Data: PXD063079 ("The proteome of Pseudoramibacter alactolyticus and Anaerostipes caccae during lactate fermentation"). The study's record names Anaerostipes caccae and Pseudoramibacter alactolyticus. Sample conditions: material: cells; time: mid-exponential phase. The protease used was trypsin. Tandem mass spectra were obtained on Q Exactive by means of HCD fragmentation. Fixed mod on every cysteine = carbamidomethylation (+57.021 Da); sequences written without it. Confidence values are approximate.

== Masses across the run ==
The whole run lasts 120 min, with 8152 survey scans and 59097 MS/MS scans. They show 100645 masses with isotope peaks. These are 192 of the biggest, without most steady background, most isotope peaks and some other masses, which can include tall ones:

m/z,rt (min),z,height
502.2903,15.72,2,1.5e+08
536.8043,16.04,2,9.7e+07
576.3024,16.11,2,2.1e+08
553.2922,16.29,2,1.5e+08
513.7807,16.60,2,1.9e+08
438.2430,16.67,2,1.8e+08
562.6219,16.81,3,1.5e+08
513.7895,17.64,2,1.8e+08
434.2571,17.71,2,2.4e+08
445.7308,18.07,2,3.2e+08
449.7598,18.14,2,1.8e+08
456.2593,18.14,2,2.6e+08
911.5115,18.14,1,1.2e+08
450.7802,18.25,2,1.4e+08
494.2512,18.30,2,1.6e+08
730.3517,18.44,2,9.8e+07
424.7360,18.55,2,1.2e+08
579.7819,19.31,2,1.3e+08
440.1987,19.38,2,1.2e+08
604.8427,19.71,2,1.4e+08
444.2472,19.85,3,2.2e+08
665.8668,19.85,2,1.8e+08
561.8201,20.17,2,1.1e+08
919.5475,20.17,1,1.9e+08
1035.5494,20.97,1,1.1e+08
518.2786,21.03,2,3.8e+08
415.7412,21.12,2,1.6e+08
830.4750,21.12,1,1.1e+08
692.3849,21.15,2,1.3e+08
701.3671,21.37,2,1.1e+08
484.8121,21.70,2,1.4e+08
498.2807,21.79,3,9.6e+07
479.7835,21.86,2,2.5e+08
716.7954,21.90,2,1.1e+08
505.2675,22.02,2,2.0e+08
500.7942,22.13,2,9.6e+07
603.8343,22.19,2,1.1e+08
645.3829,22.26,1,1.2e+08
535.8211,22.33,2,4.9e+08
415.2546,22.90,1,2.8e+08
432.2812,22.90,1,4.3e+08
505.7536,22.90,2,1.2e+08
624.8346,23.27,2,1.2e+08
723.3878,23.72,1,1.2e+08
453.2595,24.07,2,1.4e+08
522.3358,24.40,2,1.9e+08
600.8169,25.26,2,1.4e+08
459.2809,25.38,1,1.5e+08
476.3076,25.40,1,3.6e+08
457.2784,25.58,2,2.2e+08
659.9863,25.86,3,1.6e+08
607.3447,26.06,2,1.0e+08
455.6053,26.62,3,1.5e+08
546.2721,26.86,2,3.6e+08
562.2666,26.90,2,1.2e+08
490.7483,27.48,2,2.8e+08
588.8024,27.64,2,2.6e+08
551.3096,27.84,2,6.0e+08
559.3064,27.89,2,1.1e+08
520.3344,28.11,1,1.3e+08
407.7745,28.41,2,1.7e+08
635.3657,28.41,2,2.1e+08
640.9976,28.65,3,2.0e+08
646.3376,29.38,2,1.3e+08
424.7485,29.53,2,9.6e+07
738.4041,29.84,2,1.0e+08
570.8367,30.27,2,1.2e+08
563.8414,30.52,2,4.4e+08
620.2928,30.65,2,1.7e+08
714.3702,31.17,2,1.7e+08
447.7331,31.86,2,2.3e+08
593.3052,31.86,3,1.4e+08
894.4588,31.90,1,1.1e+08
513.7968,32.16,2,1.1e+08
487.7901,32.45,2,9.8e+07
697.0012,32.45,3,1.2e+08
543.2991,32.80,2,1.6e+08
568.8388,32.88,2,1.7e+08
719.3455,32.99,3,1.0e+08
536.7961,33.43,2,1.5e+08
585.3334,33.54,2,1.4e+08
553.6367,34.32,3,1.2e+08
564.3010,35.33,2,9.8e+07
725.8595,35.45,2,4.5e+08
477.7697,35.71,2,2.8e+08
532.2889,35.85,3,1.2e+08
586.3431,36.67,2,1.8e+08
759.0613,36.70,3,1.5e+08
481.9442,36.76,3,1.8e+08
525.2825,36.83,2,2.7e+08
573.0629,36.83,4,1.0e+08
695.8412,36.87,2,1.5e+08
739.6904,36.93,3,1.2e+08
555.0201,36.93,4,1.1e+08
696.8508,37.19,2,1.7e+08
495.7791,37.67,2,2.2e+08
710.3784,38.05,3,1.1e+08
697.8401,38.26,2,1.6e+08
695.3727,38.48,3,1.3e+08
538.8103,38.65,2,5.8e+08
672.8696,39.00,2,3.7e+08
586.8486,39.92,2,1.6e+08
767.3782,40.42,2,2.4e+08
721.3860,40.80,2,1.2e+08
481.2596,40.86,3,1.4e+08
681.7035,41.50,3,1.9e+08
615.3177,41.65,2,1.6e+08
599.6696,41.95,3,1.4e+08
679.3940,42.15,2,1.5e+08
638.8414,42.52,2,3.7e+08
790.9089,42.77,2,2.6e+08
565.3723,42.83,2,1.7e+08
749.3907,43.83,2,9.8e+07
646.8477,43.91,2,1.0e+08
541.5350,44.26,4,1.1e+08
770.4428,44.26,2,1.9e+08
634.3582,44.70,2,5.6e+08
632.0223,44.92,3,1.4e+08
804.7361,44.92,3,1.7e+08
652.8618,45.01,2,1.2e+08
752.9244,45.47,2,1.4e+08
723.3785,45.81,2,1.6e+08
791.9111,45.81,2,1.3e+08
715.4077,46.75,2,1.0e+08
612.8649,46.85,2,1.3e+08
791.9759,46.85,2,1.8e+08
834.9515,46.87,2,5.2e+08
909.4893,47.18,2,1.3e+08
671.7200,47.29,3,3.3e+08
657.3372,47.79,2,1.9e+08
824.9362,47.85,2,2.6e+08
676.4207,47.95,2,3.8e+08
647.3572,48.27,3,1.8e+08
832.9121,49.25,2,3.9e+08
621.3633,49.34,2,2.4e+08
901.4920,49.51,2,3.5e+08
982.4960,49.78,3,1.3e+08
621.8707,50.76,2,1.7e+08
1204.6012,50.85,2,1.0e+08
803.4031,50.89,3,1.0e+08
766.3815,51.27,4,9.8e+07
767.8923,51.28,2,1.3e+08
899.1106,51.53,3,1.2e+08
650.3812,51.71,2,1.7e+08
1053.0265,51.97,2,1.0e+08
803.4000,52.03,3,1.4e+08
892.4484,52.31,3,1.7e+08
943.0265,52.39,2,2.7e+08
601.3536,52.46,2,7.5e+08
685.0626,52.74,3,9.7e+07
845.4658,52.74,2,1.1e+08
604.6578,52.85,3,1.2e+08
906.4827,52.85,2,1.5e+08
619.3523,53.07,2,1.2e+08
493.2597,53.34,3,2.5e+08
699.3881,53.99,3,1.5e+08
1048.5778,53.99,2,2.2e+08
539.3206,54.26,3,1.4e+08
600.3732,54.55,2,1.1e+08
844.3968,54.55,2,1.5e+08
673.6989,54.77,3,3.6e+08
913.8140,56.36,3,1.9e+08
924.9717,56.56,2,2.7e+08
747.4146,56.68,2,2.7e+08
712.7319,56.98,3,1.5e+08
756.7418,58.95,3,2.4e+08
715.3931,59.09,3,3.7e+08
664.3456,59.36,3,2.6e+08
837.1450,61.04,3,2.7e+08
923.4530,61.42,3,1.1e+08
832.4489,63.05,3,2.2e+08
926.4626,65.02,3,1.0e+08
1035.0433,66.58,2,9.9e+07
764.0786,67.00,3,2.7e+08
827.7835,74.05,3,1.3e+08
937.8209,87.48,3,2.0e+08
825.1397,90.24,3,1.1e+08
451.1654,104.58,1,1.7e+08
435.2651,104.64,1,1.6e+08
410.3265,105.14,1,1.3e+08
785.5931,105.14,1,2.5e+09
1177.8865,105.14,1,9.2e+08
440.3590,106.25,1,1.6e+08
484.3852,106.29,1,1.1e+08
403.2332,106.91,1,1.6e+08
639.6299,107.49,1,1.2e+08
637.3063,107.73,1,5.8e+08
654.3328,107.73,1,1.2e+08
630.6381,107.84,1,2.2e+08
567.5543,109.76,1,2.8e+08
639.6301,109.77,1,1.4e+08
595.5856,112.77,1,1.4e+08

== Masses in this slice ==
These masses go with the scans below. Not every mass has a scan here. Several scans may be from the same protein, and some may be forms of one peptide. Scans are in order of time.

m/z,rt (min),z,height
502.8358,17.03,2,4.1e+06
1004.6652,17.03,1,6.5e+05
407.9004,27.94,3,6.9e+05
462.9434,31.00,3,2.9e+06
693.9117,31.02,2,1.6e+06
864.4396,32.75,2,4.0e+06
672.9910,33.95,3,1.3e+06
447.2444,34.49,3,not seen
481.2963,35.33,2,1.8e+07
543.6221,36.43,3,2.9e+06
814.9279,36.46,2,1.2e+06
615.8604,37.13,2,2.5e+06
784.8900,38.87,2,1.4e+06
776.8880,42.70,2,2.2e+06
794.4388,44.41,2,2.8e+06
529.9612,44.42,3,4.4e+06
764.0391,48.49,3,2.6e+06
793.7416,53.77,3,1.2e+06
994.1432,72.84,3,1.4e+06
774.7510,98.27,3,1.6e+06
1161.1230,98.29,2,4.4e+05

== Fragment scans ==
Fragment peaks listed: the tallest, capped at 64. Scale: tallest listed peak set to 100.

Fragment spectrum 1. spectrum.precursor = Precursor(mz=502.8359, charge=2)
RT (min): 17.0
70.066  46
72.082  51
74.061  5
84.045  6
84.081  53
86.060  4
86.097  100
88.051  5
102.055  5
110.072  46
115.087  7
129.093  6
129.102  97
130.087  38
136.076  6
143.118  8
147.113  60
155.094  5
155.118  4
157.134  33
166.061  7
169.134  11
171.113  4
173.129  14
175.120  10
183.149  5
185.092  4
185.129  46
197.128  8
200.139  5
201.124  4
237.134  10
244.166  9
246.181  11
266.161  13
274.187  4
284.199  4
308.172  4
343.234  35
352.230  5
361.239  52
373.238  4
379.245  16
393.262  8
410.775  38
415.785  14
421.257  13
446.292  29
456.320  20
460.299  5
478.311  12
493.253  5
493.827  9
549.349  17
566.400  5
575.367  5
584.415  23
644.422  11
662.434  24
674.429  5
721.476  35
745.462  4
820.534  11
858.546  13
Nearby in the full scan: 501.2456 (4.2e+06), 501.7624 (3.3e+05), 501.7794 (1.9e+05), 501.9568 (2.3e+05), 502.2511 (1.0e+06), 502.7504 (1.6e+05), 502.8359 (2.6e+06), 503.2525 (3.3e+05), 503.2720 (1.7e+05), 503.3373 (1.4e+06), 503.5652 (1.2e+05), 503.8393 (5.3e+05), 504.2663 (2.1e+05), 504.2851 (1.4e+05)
Peptide: LAVHKLPVK
Assignment confidence: confident
Lower-ranked matches: none in contention
Source protein: Large ribosomal subunit protein uL16 (rplP, B0MGU4, Anaerostipes caccae)
Annotation:
70.066: immonium P
72.082: immonium V
84.081: immonium K-NH3
86.097: immonium L/I
110.072: immonium H
129.102: y1-H2O
130.087: y1-NH3
143.118: int AV-CO
147.113: y1
157.134: a2
169.134: int PV-CO
171.113: int AV
185.129: b2
197.128: int PV
237.134: int VH
246.181: y2
266.161: int HK
284.199: b3
308.172: int AVH
343.234: y3
361.239: y6 2+
379.245: int HKL
393.262: a4
410.775: y7 2+
421.257: b4
446.292: y8 2+
456.320: y4
478.311: int VHKL
493.827: prec-H2O 2+
549.349: b5
584.415: y5
644.422: b6-H2O
662.434: b6
721.476: y6
820.534: y7
858.546: b8

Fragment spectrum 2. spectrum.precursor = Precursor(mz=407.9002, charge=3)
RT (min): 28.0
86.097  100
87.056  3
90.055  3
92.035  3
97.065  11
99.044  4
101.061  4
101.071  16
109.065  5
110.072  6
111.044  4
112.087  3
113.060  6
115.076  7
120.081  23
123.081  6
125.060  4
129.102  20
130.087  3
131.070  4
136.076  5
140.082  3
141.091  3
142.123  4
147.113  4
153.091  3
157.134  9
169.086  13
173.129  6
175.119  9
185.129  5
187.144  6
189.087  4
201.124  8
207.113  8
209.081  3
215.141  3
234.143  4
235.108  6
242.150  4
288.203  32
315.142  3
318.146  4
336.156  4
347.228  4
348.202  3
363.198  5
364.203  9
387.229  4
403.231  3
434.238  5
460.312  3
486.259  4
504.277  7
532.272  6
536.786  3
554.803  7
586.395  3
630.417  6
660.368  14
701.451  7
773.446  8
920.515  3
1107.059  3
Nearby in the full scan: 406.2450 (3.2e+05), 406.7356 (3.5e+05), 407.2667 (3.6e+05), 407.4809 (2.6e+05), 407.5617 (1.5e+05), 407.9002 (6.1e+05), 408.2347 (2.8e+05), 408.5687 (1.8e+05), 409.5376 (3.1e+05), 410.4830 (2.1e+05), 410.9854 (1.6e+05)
Peptide: ITSFLKEDLR
Assignment confidence: confident
Lower-ranked matches: none in contention
Source protein: Secondary thiamine-phosphate synthase enzyme (ANACAC_02101, B0MEV1, Anaerostipes caccae)
Annotation:
86.097: immonium L/I
112.087: immonium R-NH3
120.081: immonium F
175.119: y1
187.144: a2
189.087: int TS
207.113: int SF-CO
215.141: b2
235.108: int SF
288.203: y2
318.146: int TSF-H2O
336.156: int TSF
387.229: y6 2+
403.231: y3
486.259: int LKED
504.277: y8 2+
532.272: y4
554.803: y9 2+
660.368: y5
773.446: y6
920.515: y7
Another precursor seems to contribute: LAGILLSK [z=2] - y1 147.113, b2 185.129, y2 234.143, b3 242.150, y3 347.228, y4 460.312, y6 630.417, y7 701.451

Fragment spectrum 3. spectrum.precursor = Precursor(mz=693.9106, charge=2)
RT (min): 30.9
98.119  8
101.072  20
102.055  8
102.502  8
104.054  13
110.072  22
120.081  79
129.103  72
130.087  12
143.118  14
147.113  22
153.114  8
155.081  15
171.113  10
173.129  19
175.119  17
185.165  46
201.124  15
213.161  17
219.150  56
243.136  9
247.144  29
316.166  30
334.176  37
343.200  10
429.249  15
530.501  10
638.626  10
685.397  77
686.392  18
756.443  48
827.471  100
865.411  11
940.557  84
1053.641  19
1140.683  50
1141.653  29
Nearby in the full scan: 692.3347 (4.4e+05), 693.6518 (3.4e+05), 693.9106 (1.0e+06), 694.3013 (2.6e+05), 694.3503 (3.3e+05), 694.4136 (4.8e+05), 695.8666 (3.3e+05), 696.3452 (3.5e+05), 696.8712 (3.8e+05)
Peptide: FVSIIAAPEGVKR
Assignment confidence: confident
Lower-ranked matches: none in contention
Source protein: Uracil phosphoribosyltransferase (upp, B0M939, Anaerostipes caccae)
Annotation:
102.055: immonium E
120.081: immonium F
173.129: int SI-CO
175.119: y1
201.124: int SI
219.150: a2
247.144: b2
316.166: b3-H2O
334.176: b3
343.200: y6 2+
429.249: b4-H2O
685.397: y6
756.443: y7
827.471: y8
940.557: y9
1053.641: y10
1140.683: y11

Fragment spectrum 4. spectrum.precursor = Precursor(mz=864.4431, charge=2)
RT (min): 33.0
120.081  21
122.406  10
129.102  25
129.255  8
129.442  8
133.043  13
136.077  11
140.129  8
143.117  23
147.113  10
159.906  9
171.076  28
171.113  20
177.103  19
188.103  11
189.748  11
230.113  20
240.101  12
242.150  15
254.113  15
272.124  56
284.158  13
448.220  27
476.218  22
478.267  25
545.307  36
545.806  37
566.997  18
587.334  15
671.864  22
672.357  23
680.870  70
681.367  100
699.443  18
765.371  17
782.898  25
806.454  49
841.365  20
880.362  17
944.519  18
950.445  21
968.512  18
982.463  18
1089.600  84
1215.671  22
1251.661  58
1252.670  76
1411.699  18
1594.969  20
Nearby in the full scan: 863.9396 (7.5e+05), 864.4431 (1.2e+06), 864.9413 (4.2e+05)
Peptide: no confident match

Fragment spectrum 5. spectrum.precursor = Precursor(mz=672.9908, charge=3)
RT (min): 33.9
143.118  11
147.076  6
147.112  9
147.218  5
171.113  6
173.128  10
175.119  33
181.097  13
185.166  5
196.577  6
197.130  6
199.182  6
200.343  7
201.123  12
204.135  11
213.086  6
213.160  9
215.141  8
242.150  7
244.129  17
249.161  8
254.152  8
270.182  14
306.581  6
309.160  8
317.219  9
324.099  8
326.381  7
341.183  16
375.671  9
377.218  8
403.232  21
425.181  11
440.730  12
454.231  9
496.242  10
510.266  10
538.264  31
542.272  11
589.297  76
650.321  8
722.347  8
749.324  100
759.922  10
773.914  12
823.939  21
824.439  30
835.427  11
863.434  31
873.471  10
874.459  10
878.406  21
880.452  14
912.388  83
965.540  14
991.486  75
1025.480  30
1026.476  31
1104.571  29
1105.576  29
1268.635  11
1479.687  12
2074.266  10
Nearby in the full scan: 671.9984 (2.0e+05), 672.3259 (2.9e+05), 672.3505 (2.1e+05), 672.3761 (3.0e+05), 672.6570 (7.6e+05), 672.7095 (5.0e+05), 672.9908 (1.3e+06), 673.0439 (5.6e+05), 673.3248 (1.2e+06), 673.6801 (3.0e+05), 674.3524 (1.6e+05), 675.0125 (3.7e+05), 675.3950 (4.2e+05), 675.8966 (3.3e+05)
Peptide: LSEAHPDIQIYCGEIDR isolated at M+1
Assignment confidence: confident
Lower-ranked matches: none in contention
Source protein: Uracil phosphoribosyltransferase (upp, B0M939, Anaerostipes caccae)
Annotation:
173.128: a2
175.119: y1
201.123: b2
213.086: int PD
242.150: int IQ
309.160: b6-H2O 2+
375.671: b7 2+
403.232: y3
425.181: int SEAH
454.231: int PDIQ
496.242: b9 2+
510.266: a5
538.264: b5
589.297: y5
749.324: y6
835.427: a8
863.434: b8
912.388: y7
991.486: b9
1025.480: y8
1026.476: y8 M+1
1104.571: b10
1105.576: b10 M+1

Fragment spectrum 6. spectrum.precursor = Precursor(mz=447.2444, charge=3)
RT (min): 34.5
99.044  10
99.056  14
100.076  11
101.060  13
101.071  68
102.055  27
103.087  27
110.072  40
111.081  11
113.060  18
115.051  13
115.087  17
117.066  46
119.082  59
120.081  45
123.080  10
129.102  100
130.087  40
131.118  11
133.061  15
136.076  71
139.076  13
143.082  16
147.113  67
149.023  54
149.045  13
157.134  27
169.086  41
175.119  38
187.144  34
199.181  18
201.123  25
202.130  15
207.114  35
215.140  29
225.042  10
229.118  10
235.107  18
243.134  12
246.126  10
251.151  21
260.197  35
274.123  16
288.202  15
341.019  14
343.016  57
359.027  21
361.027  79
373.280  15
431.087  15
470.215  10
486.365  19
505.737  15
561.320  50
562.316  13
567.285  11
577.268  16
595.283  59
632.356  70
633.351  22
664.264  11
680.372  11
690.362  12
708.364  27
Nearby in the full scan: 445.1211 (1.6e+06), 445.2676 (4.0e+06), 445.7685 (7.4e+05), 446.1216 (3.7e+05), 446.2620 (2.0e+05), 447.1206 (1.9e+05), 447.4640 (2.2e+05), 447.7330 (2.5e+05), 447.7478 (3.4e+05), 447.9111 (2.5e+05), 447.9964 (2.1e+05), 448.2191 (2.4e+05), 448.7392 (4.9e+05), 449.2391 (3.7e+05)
Peptide: HLTADGLAICLR
Assignment confidence: confident
Lower-ranked matches: none in contention
Source protein: L-aspartate oxidase (ANACAC_00671, B0MAU5, Anaerostipes caccae)
Annotation:
110.072: immonium H
175.119: y1
251.151: b2
288.202: y2
561.320: y4
567.285: a6
577.268: b6-H2O
595.283: b6
632.356: y5
680.372: a7
690.362: b7-H2O
708.364: b7

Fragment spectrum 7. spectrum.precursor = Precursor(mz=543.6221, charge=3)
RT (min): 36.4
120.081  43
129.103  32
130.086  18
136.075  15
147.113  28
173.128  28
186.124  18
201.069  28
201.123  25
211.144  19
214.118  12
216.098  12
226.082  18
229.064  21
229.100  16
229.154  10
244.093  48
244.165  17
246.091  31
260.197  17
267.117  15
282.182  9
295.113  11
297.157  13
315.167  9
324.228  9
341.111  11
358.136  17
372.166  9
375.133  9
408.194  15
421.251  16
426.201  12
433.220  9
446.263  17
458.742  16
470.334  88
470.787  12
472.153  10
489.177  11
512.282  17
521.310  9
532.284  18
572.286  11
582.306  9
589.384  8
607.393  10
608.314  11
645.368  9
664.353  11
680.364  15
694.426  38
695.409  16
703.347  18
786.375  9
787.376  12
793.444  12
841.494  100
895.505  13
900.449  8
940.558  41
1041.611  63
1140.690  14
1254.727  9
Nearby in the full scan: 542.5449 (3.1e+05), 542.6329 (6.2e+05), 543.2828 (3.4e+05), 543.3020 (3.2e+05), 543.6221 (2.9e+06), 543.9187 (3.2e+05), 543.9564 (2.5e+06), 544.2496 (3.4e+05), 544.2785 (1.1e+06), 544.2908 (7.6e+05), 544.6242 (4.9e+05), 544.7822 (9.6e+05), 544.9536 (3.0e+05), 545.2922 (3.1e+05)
Peptide: MNENVTVFSHPLIK
Assignment confidence: confident
Lower-ranked matches: none in contention
Source protein: Uracil phosphoribosyltransferase (upp, B0M939, Anaerostipes caccae)
Annotation:
120.081: immonium F
129.103: y1-H2O
130.086: y1-NH3
147.113: y1
173.128: int VT-CO
186.124: int NV-CO
201.123: int VT
211.144: int PL
214.118: int NV
216.098: int NE-CO
226.082: int NE-H2O
229.064: b2-NH3
244.093: int NE
246.091: b2
260.197: y2
297.157: int NVT-H2O
315.167: int NVT
324.228: int PLI
358.136: int NEN
372.166: int FSH
375.133: b3
421.251: y7 2+
470.334: y4
470.787: y8 2+
472.153: b4-NH3
489.177: b4
521.310: y9 2+
607.393: y5
694.426: y6
841.494: y7
940.558: y8
1041.611: y9
1140.690: y10
1254.727: y11

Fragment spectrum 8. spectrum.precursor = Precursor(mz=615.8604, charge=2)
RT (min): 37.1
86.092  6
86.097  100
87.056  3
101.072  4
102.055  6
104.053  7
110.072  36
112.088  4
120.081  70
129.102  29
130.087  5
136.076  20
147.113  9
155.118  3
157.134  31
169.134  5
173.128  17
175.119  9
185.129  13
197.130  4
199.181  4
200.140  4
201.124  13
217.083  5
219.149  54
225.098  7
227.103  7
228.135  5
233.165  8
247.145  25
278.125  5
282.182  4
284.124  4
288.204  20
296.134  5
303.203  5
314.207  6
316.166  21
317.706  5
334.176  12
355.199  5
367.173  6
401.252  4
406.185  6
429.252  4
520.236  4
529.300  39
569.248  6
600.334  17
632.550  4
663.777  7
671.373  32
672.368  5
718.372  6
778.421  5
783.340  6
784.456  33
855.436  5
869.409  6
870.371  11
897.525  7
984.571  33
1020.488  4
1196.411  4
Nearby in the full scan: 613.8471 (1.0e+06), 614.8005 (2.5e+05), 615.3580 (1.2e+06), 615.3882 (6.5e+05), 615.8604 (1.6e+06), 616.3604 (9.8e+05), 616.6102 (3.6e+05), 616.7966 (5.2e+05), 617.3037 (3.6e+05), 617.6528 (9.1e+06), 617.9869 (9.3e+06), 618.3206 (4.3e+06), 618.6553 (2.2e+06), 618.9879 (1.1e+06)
Compared with scan 3, this peptide measures about 156.10 Da lighter. Recurring here: that scan's b2 and b3. Shifted by that mass: scan 3's y6 to 529.300 (y5 here), y7 to 600.334 (y6 here), y8 to 671.373 (y7 here), y9 to 784.456 (y8 here), y11 to 984.571 (y10 here).
Peptide: FVSIIAAPEGVK
Assignment confidence: confident
Lower-ranked matches: none in contention
Source protein: Uracil phosphoribosyltransferase (upp, B0M939, Anaerostipes caccae)
Annotation:
86.097: immonium L/I
102.055: immonium E
120.081: immonium F
129.102: y1-H2O
130.087: y1-NH3
147.113: y1
157.134: int IA-CO
173.128: int SI-CO
185.129: int IA
201.124: int SI
219.149: a2
227.103: int PE
247.145: b2
284.124: int PEG
303.203: y3
314.207: int SII
316.166: b3-H2O
334.176: b3
429.252: b4-H2O
529.300: y5
600.334: y6
671.373: y7
784.456: y8
984.571: y10

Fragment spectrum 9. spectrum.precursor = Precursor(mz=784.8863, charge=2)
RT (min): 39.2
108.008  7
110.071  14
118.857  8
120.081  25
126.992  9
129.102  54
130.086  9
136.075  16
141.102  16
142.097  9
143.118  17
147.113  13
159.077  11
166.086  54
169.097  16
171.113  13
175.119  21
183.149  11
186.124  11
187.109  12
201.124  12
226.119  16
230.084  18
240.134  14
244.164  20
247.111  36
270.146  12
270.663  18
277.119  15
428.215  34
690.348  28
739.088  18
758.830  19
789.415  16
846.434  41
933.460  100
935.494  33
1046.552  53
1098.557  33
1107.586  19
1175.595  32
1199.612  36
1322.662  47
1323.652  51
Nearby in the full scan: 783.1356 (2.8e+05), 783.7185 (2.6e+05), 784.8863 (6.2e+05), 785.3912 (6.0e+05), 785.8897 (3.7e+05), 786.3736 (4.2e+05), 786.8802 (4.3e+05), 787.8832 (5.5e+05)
Peptide: VM[Oxidation]FEISGVSEEVAR
Assignment confidence: confident
Lower-ranked matches: none in contention
Source protein: Large ribosomal subunit protein uL16 (rplP, B0MGU4, Anaerostipes caccae)
Annotation:
120.081: immonium F
175.119: y1
247.111: b2
690.348: y6
789.415: y7
846.434: y8
933.460: y9
1046.552: y10
1175.595: y11
1322.662: y12

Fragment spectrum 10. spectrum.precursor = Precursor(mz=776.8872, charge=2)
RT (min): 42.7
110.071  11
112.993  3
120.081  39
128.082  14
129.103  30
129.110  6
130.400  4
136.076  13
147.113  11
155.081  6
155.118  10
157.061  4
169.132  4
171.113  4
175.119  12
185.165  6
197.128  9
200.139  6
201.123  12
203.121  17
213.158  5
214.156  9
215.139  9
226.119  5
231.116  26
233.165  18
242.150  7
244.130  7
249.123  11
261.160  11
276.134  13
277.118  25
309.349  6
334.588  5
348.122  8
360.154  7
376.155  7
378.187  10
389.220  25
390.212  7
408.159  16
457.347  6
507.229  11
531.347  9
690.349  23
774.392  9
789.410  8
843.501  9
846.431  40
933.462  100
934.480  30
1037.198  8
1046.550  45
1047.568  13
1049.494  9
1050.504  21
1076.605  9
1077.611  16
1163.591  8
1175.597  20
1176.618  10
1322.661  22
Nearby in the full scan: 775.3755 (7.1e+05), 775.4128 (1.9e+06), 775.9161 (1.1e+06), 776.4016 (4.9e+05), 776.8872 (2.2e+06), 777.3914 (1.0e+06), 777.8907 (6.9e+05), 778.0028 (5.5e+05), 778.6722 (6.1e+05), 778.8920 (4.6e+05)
Compared with scan 9, this peptide measures about 16.00 Da lighter. The peaks in common include scan 9's y1, y6, y7, y8, y9, y10, y11 and y12. Moved by the same mass: scan 9's b2 to 231.116.
Peptide: VMFEISGVSEEVAR
Assignment confidence: confident
Lower-ranked matches: none in contention
Source protein: Large ribosomal subunit protein uL16 (rplP, B0MGU4, Anaerostipes caccae)
Annotation:
120.081: immonium F
171.113: int VA
175.119: y1
201.123: int IS
203.121: a2
226.119: int SGV-H2O
231.116: b2
244.130: int SGV
249.123: int FE-CO
277.118: int FE
378.187: b3
408.159: int MFE
507.229: b4
690.349: y6
789.410: y7
846.431: y8
933.462: y9
1046.550: y10
1175.597: y11
1322.661: y12

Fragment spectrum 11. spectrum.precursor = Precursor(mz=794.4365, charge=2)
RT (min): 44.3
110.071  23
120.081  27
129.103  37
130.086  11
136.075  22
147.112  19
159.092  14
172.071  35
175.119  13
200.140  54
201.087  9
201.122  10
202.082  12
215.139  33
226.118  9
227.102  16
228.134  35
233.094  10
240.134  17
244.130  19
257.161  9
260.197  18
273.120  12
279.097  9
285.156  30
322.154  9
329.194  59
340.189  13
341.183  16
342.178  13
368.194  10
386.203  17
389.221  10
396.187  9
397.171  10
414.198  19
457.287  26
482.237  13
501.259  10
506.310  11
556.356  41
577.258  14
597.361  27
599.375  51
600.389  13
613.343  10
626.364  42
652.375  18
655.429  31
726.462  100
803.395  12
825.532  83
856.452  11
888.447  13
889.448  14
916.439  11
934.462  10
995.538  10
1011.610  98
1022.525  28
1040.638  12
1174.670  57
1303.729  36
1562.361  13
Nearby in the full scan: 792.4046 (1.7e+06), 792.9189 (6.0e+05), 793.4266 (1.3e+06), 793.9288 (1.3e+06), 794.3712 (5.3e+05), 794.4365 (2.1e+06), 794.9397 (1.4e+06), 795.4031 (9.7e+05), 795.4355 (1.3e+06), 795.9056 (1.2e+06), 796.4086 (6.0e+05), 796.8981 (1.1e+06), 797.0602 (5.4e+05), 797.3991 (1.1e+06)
Peptide: GNLEYWVAVVKPGR
Assignment confidence: confident
Lower-ranked matches: none in contention
Source protein: Large ribosomal subunit protein uL16 (rplP, B0MGU4, Anaerostipes caccae)
Annotation:
136.075: immonium Y
159.092: immonium W
172.071: b2
175.119: y1
200.140: int NL-CO
228.134: int NL
257.161: a3
285.156: b3
329.194: y3
386.203: a4
396.187: b4-H2O
397.171: b4-NH3
414.198: b4
457.287: y4
506.310: y9 2+
556.356: y5
577.258: b5
655.429: y6
726.462: y7
825.532: y8
1011.610: y9
1174.670: y10

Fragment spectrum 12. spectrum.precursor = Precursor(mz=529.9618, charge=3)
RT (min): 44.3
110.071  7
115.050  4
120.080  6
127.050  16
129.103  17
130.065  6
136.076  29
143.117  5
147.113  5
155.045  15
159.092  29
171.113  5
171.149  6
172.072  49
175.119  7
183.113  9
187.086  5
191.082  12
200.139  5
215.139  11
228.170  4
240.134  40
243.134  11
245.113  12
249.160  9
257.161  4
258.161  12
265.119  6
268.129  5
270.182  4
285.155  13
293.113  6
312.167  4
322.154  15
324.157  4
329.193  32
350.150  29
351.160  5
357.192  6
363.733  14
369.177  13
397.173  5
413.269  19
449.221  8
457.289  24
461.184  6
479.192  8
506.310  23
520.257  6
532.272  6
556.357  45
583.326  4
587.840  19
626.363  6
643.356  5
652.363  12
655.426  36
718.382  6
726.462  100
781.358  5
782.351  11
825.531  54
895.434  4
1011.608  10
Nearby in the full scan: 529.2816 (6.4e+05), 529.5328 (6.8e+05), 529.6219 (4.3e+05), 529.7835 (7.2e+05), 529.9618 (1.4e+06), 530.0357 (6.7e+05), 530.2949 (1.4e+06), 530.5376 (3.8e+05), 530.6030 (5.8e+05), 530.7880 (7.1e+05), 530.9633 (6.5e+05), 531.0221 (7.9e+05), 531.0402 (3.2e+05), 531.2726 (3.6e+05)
Same neutral mass as scan 11, at another charge and at about the same time. The peaks in common include scan 11's y3, y4, y5, y6, y7, y8, y9 and y9 2+.
Peptide: GNLEYWVAVVKPGR
Assignment confidence: confident
Lower-ranked matches: none in contention
Source protein: Large ribosomal subunit protein uL16 (rplP, B0MGU4, Anaerostipes caccae)
Annotation:
136.076: immonium Y
143.117: int VA-CO
155.045: b2-NH3
159.092: immonium W
171.113: int VA
172.072: b2
175.119: y1
215.139: int LE-CO
228.170: int VK
243.134: int LE
257.161: a3
265.119: int EY-CO
268.129: b3-NH3
270.182: int VAV
285.155: b3
293.113: int EY
312.167: y3-NH3
322.154: int YW-CO
329.193: y3
350.150: int YW
357.192: int WVA
363.733: y7 2+
397.173: b4-NH3
413.269: y8 2+
449.221: int YWV
457.289: y4
461.184: int EYW-H2O
479.192: int EYW
506.310: y9 2+
520.257: int YWVA
556.357: y5
587.840: y10 2+
643.356: y11-H2O 2+
652.363: y11 2+
655.426: y6
726.462: y7
825.531: y8
1011.608: y9

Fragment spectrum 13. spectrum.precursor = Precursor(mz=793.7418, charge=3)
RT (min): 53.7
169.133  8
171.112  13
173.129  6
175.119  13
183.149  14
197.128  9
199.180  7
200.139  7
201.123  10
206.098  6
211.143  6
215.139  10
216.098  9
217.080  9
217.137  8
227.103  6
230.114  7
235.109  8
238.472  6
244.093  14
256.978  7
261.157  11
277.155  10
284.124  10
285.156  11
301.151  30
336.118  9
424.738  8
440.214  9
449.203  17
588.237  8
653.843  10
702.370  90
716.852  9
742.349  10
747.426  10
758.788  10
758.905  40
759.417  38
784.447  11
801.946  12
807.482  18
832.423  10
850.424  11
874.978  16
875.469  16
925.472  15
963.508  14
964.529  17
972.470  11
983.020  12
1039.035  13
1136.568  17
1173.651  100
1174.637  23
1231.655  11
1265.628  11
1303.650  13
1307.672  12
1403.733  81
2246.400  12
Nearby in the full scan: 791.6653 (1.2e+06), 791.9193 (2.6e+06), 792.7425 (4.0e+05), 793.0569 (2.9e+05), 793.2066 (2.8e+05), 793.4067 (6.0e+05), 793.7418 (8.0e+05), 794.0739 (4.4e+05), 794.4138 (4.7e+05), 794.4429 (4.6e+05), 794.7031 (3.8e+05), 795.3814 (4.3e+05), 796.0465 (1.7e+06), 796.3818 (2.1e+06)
Peptide: GLNEN[Deamidated]GYILPGLGDAGDRIFGTK isolated at M+1
Assignment confidence: fairly confident
Lower-ranked matches: none in contention
Source protein: Uracil phosphoribosyltransferase (upp, B0M939, Anaerostipes caccae)
Annotation:
171.112: b2
244.093: int GDA
285.156: b3
336.118: int N[Deamidated]GY
440.214: int PGLGD
449.203: int N[Deamidated]GYI
653.843: y13 2+
702.370: y14 2+
758.905: y15 2+
875.469: y8-H2O
964.529: y9
983.020: y19 2+
1039.035: y20-NH3 2+
1136.568: y11
1231.655: y12-H2O
1403.733: y14

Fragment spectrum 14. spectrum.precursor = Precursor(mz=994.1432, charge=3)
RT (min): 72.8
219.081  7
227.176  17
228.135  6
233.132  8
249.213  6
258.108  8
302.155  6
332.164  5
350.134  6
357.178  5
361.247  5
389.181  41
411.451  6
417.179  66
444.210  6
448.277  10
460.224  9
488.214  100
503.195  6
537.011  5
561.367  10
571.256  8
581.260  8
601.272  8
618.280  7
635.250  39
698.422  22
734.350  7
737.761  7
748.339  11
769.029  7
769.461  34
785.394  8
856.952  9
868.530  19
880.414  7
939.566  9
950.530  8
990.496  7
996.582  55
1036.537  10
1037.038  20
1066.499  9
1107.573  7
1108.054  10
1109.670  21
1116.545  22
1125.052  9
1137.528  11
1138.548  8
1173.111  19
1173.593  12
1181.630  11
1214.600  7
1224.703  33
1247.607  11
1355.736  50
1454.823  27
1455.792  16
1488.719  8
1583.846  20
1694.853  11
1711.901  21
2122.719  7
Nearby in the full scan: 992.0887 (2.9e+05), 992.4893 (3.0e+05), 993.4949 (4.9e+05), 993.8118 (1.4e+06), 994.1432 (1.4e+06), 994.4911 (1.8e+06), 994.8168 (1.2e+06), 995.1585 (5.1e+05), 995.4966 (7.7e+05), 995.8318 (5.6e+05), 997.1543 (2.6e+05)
Peptide: unidentified

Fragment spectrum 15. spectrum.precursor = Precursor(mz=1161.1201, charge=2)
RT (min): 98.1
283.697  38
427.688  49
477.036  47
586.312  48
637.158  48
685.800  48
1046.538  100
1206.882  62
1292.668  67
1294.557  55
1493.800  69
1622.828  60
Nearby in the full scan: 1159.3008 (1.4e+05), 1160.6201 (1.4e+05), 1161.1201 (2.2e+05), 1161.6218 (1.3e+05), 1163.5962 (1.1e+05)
Peptide: LASNSLLESLVFALESAEDIAK isolated at M+1
Assignment confidence: tentative
Lower-ranked matches: none in contention
Source protein: L-aspartate oxidase (ANACAC_00671, B0MAU5, Anaerostipes caccae), if the peptide is right
Annotation:
586.312: b6
1046.538: y10
1292.668: y12

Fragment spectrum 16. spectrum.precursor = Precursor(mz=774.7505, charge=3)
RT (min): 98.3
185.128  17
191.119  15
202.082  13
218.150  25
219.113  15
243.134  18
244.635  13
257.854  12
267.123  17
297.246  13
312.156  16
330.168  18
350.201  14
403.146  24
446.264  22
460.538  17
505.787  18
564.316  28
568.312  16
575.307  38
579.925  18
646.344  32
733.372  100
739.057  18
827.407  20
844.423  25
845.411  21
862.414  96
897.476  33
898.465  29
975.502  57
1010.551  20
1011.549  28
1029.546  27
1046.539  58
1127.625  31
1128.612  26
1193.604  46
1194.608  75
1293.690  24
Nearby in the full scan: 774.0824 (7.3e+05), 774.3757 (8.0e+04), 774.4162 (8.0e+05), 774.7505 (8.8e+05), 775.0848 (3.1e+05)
Peptide: LASNSLLESLVFALESAEDIAK isolated at M+2
Assignment confidence: fairly confident
Lower-ranked matches: none in contention
Source protein: L-aspartate oxidase (ANACAC_00671, B0MAU5, Anaerostipes caccae)
Annotation:
185.128: b2
191.119: int FA-CO
202.082: int SN
218.150: y2
219.113: int FA
243.134: int LE
312.156: int LES-H2O
330.168: int LES
403.146: int SAED
446.264: y4
568.312: b6-H2O
575.307: y5
646.344: y6
733.372: y7
862.414: y8
897.476: b9-H2O
898.465: b9-NH3
975.502: y9
1010.551: b10-H2O
1011.549: b10-NH3
1046.539: y10
1127.625: b11
1193.604: y11
1194.608: y11 M+1

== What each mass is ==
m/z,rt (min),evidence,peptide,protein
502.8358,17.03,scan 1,LAVHKLPVK,rplP
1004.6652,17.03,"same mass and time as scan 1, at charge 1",LAVHKLPVK,rplP
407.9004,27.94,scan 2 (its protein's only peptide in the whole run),ITSFLKEDLR,Secondary thiamine-phosphate synthase enzyme (B0MEV1) (rests on one peptide)
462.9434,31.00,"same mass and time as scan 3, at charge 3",FVSIIAAPEGVKR,upp
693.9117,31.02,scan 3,FVSIIAAPEGVKR,upp
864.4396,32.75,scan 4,unknown,-
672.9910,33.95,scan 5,LSEAHPDIQIYCGEIDR isolated at M+1,upp
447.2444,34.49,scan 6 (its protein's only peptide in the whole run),HLTADGLAICLR,L-aspartate oxidase (B0MAU5) (rests on one peptide)
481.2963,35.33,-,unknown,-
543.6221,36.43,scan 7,MNENVTVFSHPLIK,upp
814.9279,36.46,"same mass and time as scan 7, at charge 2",MNENVTVFSHPLIK,upp
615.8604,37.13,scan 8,FVSIIAAPEGVK,upp
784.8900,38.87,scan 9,VM[Oxidation]FEISGVSEEVAR,rplP
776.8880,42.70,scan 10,VMFEISGVSEEVAR,rplP
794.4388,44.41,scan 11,GNLEYWVAVVKPGR,rplP
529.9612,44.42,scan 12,GNLEYWVAVVKPGR,rplP
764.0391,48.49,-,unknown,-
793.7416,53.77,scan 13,GLNEN[Deamidated]GYILPGLGDAGDRIFGTK isolated at M+1,upp
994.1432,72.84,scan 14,unknown,-
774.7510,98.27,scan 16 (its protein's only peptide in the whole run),LASNSLLESLVFALESAEDIAK isolated at M+2,L-aspartate oxidase (B0MAU5) (rests on one peptide)
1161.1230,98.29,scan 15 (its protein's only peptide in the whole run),LASNSLLESLVFALESAEDIAK isolated at M+1 (uncertain),"L-aspartate oxidase (B0MAU5), if the peptide is right (rests on one peptide)"

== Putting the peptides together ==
- Scans 1, 9, 10, 11 and 12: 3 peptides of Large ribosomal subunit protein uL16 (rplP, B0MGU4, Anaerostipes caccae). These scans cover residues 88-115 and 120-128 of its 145 residues.
- Scans 3, 5, 7, 8 and 13: 5 peptides of Uracil phosphoribosyltransferase (upp, B0M939, Anaerostipes caccae). These scans cover residues 1-14 and 158-210 of its 210 residues.
- Scans 6 and 16: 2 peptides of L-aspartate oxidase (ANACAC_00671, B0MAU5, Anaerostipes caccae). These scans cover residues 200-211 and 363-384 of its 435 residues. Scan 15 may belong here too.